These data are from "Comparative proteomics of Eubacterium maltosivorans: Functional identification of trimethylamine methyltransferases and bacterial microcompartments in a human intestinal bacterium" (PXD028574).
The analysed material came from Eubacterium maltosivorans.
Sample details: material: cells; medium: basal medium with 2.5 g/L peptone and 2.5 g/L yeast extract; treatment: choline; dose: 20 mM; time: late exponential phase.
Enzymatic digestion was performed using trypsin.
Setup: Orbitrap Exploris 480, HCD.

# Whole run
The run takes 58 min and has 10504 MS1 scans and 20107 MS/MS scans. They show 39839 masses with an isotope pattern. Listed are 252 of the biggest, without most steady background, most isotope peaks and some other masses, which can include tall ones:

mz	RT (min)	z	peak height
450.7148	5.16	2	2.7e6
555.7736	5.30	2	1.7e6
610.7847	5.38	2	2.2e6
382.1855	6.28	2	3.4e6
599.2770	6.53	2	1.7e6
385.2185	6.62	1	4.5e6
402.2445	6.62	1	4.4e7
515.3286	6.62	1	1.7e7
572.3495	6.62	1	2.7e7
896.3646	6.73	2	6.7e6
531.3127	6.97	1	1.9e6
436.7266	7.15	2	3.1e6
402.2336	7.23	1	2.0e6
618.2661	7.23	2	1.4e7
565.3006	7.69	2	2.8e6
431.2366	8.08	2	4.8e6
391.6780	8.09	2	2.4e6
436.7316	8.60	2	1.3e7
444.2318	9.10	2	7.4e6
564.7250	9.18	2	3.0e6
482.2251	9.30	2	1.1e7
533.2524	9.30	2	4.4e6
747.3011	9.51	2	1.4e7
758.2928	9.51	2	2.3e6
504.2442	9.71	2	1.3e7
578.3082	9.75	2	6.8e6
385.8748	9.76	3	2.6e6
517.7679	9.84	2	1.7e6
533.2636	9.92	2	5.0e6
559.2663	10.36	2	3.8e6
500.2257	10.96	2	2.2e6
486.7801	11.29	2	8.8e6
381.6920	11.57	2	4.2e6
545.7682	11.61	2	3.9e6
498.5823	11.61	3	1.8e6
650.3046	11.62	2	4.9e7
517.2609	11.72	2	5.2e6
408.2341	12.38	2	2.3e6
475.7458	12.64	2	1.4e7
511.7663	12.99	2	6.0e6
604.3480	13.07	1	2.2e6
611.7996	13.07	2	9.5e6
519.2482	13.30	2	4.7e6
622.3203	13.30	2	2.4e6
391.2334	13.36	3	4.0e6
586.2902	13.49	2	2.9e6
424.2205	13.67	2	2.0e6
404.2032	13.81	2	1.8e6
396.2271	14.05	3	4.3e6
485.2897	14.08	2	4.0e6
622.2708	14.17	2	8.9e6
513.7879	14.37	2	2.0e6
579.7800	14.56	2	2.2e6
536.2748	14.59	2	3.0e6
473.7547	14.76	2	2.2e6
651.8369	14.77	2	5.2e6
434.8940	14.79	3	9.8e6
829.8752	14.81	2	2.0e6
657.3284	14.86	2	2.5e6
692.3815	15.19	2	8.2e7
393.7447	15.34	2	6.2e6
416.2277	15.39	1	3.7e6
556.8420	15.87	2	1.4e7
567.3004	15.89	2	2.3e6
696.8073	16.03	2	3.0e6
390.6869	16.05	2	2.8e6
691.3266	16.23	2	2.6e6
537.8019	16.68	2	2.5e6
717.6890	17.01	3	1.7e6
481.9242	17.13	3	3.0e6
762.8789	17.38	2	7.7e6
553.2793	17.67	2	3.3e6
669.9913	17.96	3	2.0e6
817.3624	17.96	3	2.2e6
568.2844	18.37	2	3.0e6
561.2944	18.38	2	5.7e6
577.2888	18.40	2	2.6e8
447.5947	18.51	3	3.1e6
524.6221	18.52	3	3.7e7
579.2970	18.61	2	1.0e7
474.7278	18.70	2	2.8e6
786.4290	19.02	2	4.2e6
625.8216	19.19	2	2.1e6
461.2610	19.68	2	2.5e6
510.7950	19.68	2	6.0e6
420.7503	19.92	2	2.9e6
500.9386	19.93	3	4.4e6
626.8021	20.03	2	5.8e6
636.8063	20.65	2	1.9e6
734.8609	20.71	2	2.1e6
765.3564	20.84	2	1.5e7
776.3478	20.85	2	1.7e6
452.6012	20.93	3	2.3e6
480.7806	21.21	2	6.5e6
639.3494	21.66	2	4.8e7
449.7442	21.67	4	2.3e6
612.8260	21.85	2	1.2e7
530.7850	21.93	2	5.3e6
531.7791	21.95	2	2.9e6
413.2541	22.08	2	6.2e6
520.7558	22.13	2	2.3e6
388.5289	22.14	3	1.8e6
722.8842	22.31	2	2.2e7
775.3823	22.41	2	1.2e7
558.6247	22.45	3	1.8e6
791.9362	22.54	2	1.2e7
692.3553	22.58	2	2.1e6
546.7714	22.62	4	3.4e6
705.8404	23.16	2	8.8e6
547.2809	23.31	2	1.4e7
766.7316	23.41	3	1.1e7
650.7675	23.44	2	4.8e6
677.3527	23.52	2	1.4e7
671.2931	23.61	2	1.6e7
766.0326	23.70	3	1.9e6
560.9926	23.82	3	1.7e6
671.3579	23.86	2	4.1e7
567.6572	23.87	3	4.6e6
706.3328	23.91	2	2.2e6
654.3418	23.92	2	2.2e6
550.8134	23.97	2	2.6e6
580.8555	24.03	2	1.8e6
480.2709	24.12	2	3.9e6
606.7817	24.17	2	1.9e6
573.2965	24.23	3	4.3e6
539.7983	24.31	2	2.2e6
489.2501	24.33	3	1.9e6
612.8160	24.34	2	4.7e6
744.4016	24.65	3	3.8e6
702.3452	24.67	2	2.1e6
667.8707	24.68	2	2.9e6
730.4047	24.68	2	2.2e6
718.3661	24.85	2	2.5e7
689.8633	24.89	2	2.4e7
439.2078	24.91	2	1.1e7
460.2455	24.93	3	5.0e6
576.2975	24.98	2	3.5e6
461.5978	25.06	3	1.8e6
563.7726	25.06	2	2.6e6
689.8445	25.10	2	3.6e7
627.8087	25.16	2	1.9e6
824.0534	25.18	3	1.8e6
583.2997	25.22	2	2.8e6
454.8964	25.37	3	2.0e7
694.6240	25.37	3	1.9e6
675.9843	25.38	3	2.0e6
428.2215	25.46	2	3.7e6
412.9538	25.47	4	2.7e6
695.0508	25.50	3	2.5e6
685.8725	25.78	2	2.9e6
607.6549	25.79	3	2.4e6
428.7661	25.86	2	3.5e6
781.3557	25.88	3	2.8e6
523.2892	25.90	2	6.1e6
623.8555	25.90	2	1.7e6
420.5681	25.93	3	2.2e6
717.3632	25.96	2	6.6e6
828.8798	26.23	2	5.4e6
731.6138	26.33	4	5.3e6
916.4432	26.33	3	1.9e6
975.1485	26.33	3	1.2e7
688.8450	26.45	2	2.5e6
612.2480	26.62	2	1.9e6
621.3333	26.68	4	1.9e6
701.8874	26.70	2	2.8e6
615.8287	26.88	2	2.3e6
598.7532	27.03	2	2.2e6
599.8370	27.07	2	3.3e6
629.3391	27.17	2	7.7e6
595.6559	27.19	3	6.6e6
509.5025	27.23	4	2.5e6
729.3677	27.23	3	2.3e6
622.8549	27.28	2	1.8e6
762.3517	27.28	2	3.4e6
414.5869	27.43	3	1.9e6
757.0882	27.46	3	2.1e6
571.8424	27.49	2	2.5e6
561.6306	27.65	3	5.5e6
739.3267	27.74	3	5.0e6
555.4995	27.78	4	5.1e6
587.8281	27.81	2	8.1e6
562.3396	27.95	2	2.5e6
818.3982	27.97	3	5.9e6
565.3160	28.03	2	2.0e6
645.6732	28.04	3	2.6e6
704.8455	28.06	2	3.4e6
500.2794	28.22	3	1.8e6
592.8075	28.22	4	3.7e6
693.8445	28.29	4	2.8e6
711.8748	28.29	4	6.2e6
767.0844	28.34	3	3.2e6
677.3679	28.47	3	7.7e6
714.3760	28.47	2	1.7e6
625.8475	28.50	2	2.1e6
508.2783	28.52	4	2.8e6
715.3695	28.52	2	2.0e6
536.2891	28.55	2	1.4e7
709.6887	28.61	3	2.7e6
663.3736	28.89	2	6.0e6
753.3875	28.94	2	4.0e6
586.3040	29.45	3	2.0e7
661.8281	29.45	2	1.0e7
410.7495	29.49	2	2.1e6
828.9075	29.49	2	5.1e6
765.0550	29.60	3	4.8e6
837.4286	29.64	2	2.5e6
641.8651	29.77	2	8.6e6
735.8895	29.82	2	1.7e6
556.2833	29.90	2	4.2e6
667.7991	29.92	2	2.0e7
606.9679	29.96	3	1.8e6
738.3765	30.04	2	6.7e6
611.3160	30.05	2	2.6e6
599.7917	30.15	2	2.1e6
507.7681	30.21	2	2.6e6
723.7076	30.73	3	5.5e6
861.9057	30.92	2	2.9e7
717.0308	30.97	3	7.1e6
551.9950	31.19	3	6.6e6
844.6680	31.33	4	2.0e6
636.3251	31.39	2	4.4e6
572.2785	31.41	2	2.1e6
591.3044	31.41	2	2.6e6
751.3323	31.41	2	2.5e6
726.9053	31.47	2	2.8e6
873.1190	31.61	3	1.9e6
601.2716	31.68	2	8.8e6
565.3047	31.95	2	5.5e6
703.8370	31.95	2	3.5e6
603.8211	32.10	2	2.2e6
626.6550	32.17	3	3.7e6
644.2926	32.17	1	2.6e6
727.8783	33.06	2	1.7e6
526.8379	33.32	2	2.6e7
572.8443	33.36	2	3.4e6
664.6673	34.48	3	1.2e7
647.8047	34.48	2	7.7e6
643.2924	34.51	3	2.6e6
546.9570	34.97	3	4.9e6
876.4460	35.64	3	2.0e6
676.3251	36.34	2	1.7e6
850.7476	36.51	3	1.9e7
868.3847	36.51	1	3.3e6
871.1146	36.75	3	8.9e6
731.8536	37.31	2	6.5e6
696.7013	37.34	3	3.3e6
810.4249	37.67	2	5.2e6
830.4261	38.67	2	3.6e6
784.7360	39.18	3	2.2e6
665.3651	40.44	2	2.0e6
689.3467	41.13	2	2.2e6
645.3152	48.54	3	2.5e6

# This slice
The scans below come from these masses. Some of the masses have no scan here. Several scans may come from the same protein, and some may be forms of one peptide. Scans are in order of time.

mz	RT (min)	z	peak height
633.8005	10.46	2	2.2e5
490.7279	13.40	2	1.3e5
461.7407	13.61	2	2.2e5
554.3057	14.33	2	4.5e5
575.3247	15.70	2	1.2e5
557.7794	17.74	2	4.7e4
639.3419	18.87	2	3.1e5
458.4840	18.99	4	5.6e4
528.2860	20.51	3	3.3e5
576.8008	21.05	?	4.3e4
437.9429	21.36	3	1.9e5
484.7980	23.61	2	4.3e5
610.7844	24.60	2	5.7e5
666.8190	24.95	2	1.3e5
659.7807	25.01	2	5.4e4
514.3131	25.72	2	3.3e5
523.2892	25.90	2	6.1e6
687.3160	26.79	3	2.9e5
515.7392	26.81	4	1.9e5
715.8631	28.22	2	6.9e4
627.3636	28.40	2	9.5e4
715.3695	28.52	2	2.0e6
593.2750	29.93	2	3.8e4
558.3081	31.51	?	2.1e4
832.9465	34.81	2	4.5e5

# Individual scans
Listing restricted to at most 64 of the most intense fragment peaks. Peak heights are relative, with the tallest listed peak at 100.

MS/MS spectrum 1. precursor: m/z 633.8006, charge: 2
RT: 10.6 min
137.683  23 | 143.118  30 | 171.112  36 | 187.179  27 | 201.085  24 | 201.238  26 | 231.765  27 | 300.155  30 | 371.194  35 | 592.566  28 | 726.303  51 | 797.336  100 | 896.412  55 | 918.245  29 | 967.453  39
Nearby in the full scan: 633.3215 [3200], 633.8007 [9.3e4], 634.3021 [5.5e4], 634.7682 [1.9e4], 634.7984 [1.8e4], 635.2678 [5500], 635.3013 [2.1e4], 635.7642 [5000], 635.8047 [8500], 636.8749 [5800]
Labelled peaks: 143.118: a2 | 171.112: b2 | 201.085: int. AE | 300.155: b3 | 371.194: b4 | 726.303: y6 | 797.336: y7 | 896.412: y8 | 967.453: y9
Best hit: VAEAVASGEYDR
Probability: 90%
Source protein: Ribose 5-phosphate isomerase B (rpiB, A0A4P9C8J3)

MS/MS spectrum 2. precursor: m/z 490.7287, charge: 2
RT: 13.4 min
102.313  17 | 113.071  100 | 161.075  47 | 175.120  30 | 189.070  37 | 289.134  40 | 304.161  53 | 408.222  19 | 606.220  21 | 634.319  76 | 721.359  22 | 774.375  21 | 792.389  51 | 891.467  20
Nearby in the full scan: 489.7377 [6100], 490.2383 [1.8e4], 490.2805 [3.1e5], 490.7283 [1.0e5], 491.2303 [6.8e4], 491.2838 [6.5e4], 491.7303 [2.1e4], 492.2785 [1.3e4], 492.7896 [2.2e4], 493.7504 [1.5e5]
Labelled peaks: 161.075: a2 | 189.070: b2 | 408.222: y3 | 634.319: y5 | 721.359: y6 | 774.375: y7-H2O | 792.389: y7
Best hit: GMASPENFK
Probability: 99%
Source protein: Electron transfer flavoprotein subunit alpha/FixB family protein (CPZ25_015220, A0A4P9CCM2)

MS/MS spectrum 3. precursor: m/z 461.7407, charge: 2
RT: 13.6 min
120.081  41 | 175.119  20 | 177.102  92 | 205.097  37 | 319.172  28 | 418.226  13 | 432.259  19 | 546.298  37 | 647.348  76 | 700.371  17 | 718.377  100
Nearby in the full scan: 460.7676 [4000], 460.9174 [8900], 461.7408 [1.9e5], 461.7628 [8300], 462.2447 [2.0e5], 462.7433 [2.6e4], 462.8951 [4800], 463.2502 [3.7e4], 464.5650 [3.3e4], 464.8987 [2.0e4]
Labelled peaks: 120.081: imm. F | 175.119: y1 | 177.102: a2 | 205.097: b2 | 319.172: y3 | 432.259: y4 | 546.298: y5 | 647.348: y6 | 700.371: y7-H2O | 718.377: y7
Best hit: GFATNIGSR
Probability: 99%
Source protein: Phosphoenolpyruvate-protein phosphotransferase (ptsP, A0A4P9CE02)

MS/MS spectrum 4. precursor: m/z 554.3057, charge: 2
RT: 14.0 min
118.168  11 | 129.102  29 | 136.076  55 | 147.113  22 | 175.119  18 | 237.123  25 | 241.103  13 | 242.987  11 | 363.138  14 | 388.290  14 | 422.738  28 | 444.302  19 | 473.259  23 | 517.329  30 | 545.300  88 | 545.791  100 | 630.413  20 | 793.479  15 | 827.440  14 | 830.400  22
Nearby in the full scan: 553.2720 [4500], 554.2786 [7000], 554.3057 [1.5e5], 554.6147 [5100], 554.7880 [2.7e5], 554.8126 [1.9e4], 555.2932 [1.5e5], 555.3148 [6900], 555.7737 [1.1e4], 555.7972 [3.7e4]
Labelled peaks: 129.102: y1-H2O | 136.076: imm. Y | 147.113: y1 | 388.290: y3 | 517.329: y4 | 545.300: p-H2O++ | 545.791: p-NH3++ | 630.413: y5 | 793.479: y6 | 830.400: b7-H2O
Best hit: QGEYIEKIK
Probability: 99%
Source protein: FprA family A-type flavoprotein (CPZ25_007960, A0A4P9C991)

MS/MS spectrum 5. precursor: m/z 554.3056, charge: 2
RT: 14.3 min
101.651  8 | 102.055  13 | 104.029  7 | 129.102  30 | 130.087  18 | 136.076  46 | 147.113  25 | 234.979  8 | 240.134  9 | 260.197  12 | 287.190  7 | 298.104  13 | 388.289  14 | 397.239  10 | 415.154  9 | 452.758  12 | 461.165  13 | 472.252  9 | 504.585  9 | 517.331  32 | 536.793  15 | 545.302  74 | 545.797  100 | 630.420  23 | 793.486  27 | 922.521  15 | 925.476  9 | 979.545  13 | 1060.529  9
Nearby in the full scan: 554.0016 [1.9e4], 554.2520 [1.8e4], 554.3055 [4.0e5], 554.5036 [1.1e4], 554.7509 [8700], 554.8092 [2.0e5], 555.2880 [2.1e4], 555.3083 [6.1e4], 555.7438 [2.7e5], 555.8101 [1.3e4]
The same precursor as scan 4 and at about the same time. Recurring here: scan 4's y1, y3, y4, y5 and y6.
Labelled peaks: 102.055: imm. E | 129.102: y1-H2O | 130.087: y1-NH3 | 136.076: imm. Y | 147.113: y1 | 260.197: y2 | 298.104: b3-NH3 | 388.289: y3 | 397.239: y6++ | 452.758: y7-H2O++ | 461.165: b4-NH3 | 472.252: b8-H2O++ | 517.331: y4 | 545.302: p-H2O++ | 545.797: p-NH3++ | 630.420: y5 | 793.486: y6 | 922.521: y7 | 979.545: y8
Best hit: QGEYIEKIK
Probability: 99%
Source protein: FprA family A-type flavoprotein (CPZ25_007960, A0A4P9C991)

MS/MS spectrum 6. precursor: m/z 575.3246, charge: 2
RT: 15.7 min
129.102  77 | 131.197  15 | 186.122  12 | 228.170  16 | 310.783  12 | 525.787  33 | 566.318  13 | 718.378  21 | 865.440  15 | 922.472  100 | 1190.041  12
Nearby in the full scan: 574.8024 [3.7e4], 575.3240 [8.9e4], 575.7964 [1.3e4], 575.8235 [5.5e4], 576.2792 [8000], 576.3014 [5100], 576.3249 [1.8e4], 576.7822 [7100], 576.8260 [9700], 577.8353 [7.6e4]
Labelled peaks: 186.122: int. KG | 228.170: b2 | 525.787: y10++ | 566.318: p-H2O++ | 922.472: y9
Best hit: VKGFATNIGSR
Probability: 90%
Source protein: Phosphoenolpyruvate-protein phosphotransferase (ptsP, A0A4P9CE02)

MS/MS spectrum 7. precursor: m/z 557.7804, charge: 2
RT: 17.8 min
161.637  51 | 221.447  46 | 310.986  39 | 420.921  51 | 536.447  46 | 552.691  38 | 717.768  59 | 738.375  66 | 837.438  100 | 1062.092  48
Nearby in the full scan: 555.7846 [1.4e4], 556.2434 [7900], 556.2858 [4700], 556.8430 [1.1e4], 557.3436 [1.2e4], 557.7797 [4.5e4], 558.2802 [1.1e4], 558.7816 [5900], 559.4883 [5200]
Labelled peaks: 738.375: y6 | 837.438: y7
Best hit: NYVGTEIYR
Probability: 90%
Source protein: V-ATPase E-subunit VatE (CPZ25_004445, A0A4P9CD55)

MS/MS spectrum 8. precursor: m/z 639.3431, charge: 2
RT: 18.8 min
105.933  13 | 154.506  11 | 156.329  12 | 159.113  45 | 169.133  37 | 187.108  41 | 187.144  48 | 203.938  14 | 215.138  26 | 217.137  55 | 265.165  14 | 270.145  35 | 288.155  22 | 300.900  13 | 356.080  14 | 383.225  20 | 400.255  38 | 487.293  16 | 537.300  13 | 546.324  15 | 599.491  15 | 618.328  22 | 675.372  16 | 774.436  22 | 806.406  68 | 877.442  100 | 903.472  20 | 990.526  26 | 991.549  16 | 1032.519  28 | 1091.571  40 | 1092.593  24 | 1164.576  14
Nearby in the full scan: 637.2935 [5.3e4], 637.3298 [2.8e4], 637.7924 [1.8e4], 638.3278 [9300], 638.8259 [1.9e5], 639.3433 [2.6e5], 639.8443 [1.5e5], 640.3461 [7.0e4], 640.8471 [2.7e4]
Labelled peaks: 159.113: a2 | 187.108: b2 | 187.144: int. TI-CO | 215.138: int. TI | 270.145: b3-H2O | 288.155: b3 | 383.225: b4-H2O | 400.255: y4 | 618.328: y6 | 806.406: y8 | 877.442: y9 | 990.526: y10 | 1091.571: y11
Best hit: SVTIASTMSPGVK
Probability: 99%
Source protein: Large ribosomal subunit protein uL1 (rplA, A0A4P9CC81)

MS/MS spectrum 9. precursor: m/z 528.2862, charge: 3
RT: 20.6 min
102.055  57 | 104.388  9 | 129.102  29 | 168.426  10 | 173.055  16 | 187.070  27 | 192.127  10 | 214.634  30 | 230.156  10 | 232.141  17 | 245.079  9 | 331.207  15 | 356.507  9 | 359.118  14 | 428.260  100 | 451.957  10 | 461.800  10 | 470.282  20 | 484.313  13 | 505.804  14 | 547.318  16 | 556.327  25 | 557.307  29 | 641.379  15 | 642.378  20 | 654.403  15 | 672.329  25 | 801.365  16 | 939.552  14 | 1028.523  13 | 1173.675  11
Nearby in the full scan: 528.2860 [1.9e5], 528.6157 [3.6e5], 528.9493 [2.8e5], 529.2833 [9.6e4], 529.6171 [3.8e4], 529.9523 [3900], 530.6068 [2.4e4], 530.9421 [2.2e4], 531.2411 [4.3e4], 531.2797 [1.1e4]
Labelled peaks: 102.055: imm. E | 129.102: y1-H2O | 173.055: b2 | 359.118: b4 | 470.282: y8++ | 505.804: y9++ | 547.318: y10-H2O++ | 556.327: y10++ | 641.379: y12++ | 654.403: y5 | 939.552: y8
Best hit: DGEGITATAIHIEKK
Probability: 99%
Source protein: Oleate hydratase (CPZ25_004205, A0A4V1GLQ0)
Looks chimeric with: LKEILGEEDEPVGR/3 at m/z 528.61, with 232.141: y2 | 331.207: y3 | 428.260: y4 | 484.313: b4 | 557.307: y5 | 672.329: y6

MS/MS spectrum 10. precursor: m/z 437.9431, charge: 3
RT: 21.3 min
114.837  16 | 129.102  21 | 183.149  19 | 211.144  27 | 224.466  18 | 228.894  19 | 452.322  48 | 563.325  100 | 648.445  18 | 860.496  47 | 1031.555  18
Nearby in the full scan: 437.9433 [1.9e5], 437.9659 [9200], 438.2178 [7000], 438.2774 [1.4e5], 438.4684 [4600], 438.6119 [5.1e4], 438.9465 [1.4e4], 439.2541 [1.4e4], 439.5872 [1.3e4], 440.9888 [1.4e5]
Labelled peaks: 183.149: int. PI-CO | 211.144: int. PI | 452.322: b4 | 563.325: y4 | 648.445: b6 | 860.496: y7
Best hit: KPIIPVTPYKR
Probability: 90%
Source protein: Oleate hydratase (CPZ25_004205, A0A4V1GLQ0)

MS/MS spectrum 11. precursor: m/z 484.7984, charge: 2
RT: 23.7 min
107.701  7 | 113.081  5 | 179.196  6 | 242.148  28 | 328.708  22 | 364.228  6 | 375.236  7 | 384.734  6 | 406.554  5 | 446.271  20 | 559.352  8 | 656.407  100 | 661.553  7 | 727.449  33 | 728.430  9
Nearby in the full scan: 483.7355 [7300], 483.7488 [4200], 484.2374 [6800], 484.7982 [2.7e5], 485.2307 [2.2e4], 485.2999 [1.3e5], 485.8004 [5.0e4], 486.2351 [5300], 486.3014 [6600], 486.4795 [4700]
Labelled peaks: 242.148: b3 | 328.708: y6++ | 364.228: y7++ | 375.236: y3 | 446.271: y4 | 559.352: y5 | 656.407: y6 | 727.449: y7
Best hit: AGIAPLALSR
Probability: 99%
Source protein: Gfo/Idh/MocA family oxidoreductase (CPZ25_003005, A0A4P9C6W1)

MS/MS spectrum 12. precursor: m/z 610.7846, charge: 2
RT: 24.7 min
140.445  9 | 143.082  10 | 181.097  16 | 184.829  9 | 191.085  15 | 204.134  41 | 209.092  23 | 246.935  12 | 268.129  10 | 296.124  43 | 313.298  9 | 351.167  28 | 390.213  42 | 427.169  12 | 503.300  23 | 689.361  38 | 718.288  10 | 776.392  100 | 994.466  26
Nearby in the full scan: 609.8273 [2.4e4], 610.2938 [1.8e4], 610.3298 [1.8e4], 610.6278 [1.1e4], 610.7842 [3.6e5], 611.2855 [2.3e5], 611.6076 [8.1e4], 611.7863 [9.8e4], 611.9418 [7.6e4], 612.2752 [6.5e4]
Labelled peaks: 204.134: y2 | 209.092: b2-H2O | 296.124: b3-H2O | 390.213: y3 | 427.169: b4-H2O | 503.300: y4 | 689.361: y6 | 776.392: y7 | 994.466: y9
Best hit: EPSMSGELWGK
Probability: 99%
Source protein: Oleate hydratase (CPZ25_004205, A0A4V1GLQ0)

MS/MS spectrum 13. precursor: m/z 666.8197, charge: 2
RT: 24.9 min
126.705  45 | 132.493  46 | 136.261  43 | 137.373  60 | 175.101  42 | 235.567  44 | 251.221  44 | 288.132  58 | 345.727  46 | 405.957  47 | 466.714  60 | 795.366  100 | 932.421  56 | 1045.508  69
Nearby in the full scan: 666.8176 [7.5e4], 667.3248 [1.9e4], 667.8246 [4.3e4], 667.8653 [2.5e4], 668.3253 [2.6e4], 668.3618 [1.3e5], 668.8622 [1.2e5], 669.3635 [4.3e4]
Labelled peaks: 288.132: b2 | 466.714: y8++ | 795.366: y7 | 932.421: y8 | 1045.508: y9
Best hit: TWLHTEFEGGR
Probability: 90%
Source protein: Ribose 5-phosphate isomerase B (rpiB, A0A4P9C8J3)

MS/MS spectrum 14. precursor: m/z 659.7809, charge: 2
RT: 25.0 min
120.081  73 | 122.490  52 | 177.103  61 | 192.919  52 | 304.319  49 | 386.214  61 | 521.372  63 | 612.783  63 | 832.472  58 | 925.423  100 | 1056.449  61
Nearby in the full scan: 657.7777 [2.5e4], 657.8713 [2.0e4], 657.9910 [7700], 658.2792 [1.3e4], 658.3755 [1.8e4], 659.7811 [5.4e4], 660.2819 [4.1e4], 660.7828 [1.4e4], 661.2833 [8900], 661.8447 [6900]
Labelled peaks: 120.081: imm. F | 386.214: y3 | 925.423: y8 | 1056.449: y9
Best hit: FDMGSYTMPNR
Probability: 90%
Source protein: B12 lower ligand biosynthesis radical SAM protein BzaD (bzaD, A0A4P9C8M3)

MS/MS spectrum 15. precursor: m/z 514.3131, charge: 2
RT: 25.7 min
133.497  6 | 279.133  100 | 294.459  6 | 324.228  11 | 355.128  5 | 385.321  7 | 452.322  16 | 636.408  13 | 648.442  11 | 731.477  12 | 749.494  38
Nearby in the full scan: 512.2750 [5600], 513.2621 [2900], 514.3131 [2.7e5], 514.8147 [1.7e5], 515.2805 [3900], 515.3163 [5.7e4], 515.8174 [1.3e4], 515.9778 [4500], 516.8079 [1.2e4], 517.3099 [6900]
Against scan 10, the neutral mass is about 284.20 Da lighter. Shared peaks include scan 10's b4 and b6. Moved by the same mass: that scan's y4 to 279.133 (y2 here).
Labelled peaks: 279.133: y2 | 324.228: int. PII | 452.322: b4 | 648.442: b6 | 731.477: b7-H2O | 749.494: b7
Best hit: KPIIPVTPY
Probability: 85%
Source protein: Oleate hydratase (CPZ25_004205, A0A4V1GLQ0)

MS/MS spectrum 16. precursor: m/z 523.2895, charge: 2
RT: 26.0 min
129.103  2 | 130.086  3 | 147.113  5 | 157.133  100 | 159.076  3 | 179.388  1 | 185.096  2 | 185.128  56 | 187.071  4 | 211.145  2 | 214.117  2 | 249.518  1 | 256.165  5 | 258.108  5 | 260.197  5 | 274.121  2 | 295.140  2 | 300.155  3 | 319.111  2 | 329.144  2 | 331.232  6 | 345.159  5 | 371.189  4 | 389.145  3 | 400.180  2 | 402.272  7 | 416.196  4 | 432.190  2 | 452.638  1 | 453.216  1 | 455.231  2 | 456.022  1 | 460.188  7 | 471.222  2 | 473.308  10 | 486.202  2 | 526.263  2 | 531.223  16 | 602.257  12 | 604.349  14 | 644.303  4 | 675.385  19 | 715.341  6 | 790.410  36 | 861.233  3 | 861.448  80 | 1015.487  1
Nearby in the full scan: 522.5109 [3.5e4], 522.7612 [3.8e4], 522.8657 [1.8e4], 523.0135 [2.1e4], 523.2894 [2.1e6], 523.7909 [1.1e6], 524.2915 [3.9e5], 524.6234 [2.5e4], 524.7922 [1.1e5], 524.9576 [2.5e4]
Labelled peaks: 129.103: y1-H2O | 130.086: y1-NH3 | 147.113: y1 | 157.133: a2 | 159.076: int. AD-CO | 185.128: b2 | 187.071: int. AD | 214.117: int. AAA | 256.165: b3 | 258.108: int. ADA | 260.197: y2 | 274.121: int. AMA | 300.155: int. LAD | 331.232: y3 | 345.159: int. AMAA | 371.189: b4 | 389.145: int. ADAM | 402.272: y4 | 473.308: y5 | 604.349: y6 | 644.303: b7 | 675.385: y7 | 715.341: b8 | 790.410: y8 | 861.448: y9
Best hit: ALADAMAAAIK
Probability: 99%
Source protein: FprA family A-type flavoprotein (CPZ25_007960, A0A4P9C991)

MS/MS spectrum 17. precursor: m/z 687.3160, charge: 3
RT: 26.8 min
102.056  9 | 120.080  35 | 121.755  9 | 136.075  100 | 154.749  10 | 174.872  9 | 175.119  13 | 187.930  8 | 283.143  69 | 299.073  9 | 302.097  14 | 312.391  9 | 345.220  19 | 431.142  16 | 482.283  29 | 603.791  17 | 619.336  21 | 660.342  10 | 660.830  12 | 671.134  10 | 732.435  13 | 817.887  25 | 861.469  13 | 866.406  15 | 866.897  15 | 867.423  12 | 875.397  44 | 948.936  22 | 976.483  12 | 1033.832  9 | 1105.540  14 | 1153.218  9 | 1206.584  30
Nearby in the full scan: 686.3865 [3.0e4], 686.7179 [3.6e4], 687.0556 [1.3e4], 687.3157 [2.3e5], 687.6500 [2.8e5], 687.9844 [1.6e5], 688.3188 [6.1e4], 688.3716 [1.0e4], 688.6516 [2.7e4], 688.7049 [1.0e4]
Labelled peaks: 102.056: imm. E | 120.080: imm. F | 136.075: imm. Y | 175.119: y1 | 283.143: a2 | 302.097: int. DGE | 345.220: y3 | 431.142: int. DGEE | 482.283: y4 | 603.791: y10++ | 619.336: y5 | 660.342: y11++ | 732.435: y6 | 817.887: y14++ | 861.469: y7 | 866.406: y15-H2O++ | 866.897: y15-NH3++ | 875.397: y15++ | 948.936: y16++ | 976.483: y8 | 1105.540: y9 | 1206.584: y10
Best hit: YFDGEELTEDEIHHGIR
Probability: 99%
Source protein: Elongation factor G (fusA, A0A4P9CBN8)

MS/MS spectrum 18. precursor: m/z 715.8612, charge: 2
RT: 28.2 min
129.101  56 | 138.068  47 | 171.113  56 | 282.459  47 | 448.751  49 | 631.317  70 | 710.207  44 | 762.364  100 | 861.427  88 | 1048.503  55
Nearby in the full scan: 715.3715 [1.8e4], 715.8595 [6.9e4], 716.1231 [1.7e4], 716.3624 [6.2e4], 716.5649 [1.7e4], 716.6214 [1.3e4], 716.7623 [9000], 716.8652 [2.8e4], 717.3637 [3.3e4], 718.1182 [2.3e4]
Labelled peaks: 171.113: b2 | 631.317: y5 | 762.364: y6 | 861.427: y7
Best hit: VAAAADAVMPLMDR
Probability: 90%
Source protein: Uroporphyrinogen decarboxylase (URO-D) domain-containing protein (CPZ25_017860, A0A4P9CBX7)

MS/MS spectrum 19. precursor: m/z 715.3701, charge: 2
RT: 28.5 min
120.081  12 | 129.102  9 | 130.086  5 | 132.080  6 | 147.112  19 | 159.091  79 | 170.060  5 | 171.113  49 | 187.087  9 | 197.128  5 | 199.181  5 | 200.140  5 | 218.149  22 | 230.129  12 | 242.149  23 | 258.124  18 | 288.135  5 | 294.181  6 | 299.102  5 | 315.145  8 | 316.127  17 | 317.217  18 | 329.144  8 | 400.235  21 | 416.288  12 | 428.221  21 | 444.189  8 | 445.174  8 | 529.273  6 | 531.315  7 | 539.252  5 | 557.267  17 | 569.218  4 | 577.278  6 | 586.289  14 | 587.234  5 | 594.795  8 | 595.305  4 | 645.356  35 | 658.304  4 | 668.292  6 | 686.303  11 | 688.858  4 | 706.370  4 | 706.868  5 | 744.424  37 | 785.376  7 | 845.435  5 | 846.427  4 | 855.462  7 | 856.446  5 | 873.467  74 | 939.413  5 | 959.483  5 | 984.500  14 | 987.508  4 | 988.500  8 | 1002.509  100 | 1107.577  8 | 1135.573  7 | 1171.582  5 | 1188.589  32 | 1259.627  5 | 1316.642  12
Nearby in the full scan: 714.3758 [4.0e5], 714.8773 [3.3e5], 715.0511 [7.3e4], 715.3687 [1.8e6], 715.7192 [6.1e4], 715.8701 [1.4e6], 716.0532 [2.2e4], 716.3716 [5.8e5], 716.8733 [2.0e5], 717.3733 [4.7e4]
Labelled peaks: 129.102: y1-H2O | 130.086: y1-NH3 | 147.112: y1 | 159.091: imm. W | 171.113: b2 | 200.140: y2-H2O | 218.149: y2 | 230.129: int. AW-CO | 242.149: b3 | 258.124: int. AW | 288.135: int. WE-CO | 315.145: int. GAW | 316.127: int. WE | 317.217: y3 | 329.144: int. VND | 416.288: y4 | 444.189: int. GAWE | 529.273: a5 | 531.315: y5 | 539.252: b5-H2O | 557.267: b5 | 586.289: y10-NH3++ | 594.795: y10++ | 645.356: y6 | 686.303: b6 | 706.370: p-H2O++ | 706.868: p-H2O++ isotope | 744.424: y7 | 785.376: b7 | 855.462: y8-H2O | 856.446: y8-NH3 | 873.467: y8 | 984.500: y9-H2O | 1002.509: y9 | 1188.589: y10 | 1259.627: y11 | 1316.642: y12
Best hit: LGAWEEVNDVVAK
Probability: 99%
Source protein: CO-methylating acetyl-CoA synthase (cdhC, A0A4P9CC37)

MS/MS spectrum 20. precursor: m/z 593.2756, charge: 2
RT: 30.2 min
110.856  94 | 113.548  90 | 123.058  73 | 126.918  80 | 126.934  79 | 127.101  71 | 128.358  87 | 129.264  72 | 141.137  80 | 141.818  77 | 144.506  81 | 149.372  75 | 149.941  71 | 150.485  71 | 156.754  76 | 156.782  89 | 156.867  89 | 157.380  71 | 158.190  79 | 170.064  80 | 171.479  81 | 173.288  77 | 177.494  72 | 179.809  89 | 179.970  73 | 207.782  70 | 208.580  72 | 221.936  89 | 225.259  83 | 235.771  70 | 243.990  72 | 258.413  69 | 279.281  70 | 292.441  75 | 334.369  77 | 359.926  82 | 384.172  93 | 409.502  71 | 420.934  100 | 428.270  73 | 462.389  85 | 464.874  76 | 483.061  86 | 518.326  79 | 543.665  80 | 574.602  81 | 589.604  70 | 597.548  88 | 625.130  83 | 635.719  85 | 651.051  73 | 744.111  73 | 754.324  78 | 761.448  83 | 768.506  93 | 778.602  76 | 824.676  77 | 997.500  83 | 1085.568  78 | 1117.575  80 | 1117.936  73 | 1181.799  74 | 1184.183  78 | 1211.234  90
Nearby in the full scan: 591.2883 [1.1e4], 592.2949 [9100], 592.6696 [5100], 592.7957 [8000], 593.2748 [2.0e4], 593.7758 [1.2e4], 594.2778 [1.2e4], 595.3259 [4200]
Labelled peaks: no assignments
Best hit: unassigned

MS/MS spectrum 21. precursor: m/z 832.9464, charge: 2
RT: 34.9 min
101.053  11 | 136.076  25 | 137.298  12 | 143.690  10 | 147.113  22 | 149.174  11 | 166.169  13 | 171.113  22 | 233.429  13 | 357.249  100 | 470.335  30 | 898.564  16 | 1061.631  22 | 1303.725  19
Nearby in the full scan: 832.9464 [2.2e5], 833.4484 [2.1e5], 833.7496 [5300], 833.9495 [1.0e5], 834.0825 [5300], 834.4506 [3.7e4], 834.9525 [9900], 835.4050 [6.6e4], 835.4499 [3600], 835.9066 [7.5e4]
Labelled peaks: 136.076: imm. Y | 147.113: y1 | 171.113: a2 | 357.249: y3 | 470.335: y4 | 898.564: y8 | 1061.631: y9 | 1303.725: y11
Best hit: TPYNQYDSLILPLK
Probability: 90%
Source protein: Oleate hydratase (CPZ25_004205, A0A4V1GLQ0)

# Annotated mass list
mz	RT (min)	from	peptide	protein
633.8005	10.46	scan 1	VAEAVASGEYDR	rpiB
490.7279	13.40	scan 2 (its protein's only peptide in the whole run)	GMASPENFK	Electron transfer flavoprotein subunit alpha/FixB family protein (A0A4P9CCM2) (rests on one peptide)
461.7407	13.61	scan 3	GFATNIGSR	ptsP
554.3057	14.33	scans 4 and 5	QGEYIEKIK	FprA family A-type flavoprotein (A0A4P9C991)
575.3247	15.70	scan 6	VKGFATNIGSR	ptsP
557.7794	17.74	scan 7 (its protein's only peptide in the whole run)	NYVGTEIYR	V-ATPase E-subunit VatE (A0A4P9CD55) (rests on one peptide)
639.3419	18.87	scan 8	SVTIASTMSPGVK	rplA
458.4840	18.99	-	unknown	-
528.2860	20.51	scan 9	DGEGITATAIHIEKK	Oleate hydratase (A0A4V1GLQ0)
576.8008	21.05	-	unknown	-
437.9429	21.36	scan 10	KPIIPVTPYKR	Oleate hydratase (A0A4V1GLQ0)
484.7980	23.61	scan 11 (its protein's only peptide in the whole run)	AGIAPLALSR	Gfo/Idh/MocA family oxidoreductase (A0A4P9C6W1) (rests on one peptide)
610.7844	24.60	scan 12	EPSMSGELWGK	Oleate hydratase (A0A4V1GLQ0)
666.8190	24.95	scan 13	TWLHTEFEGGR	rpiB
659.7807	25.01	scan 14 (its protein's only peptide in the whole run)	FDMGSYTMPNR	bzaD (rests on one peptide)
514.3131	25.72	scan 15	KPIIPVTPY	Oleate hydratase (A0A4V1GLQ0)
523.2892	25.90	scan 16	ALADAMAAAIK	FprA family A-type flavoprotein (A0A4P9C991)
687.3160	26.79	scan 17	YFDGEELTEDEIHHGIR	fusA
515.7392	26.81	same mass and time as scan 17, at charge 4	YFDGEELTEDEIHHGIR	fusA
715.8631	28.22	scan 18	VAAAADAVMPLMDR	Uroporphyrinogen decarboxylase (URO-D) domain-containing protein (A0A4P9CBX7)
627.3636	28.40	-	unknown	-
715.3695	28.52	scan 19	LGAWEEVNDVVAK	cdhC
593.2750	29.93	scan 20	unknown	-
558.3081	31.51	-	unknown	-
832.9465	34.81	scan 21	TPYNQYDSLILPLK	Oleate hydratase (A0A4V1GLQ0)

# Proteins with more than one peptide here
- Scans 1 and 13: 2 peptides of Ribose 5-phosphate isomerase B (rpiB, A0A4P9C8J3). These scans cover residues 49-60 and 122-132 of its 149 residues.
- Scans 3 and 6: 2 peptides of Phosphoenolpyruvate-protein phosphotransferase (ptsP, A0A4P9CE02). These scans cover residues 175-185 of its 577 residues.
- Scans 4, 5 and 16: 2 peptides of FprA family A-type flavoprotein (CPZ25_007960, A0A4P9C991). These scans cover residues 57-65 and 385-395 of its 395 residues.
- Scans 9, 10, 12, 15 and 21: 5 peptides of Oleate hydratase (CPZ25_004205, A0A4V1GLQ0). These scans cover residues 253-266, 289-303, 342-352 and 551-561 of its 575 residues.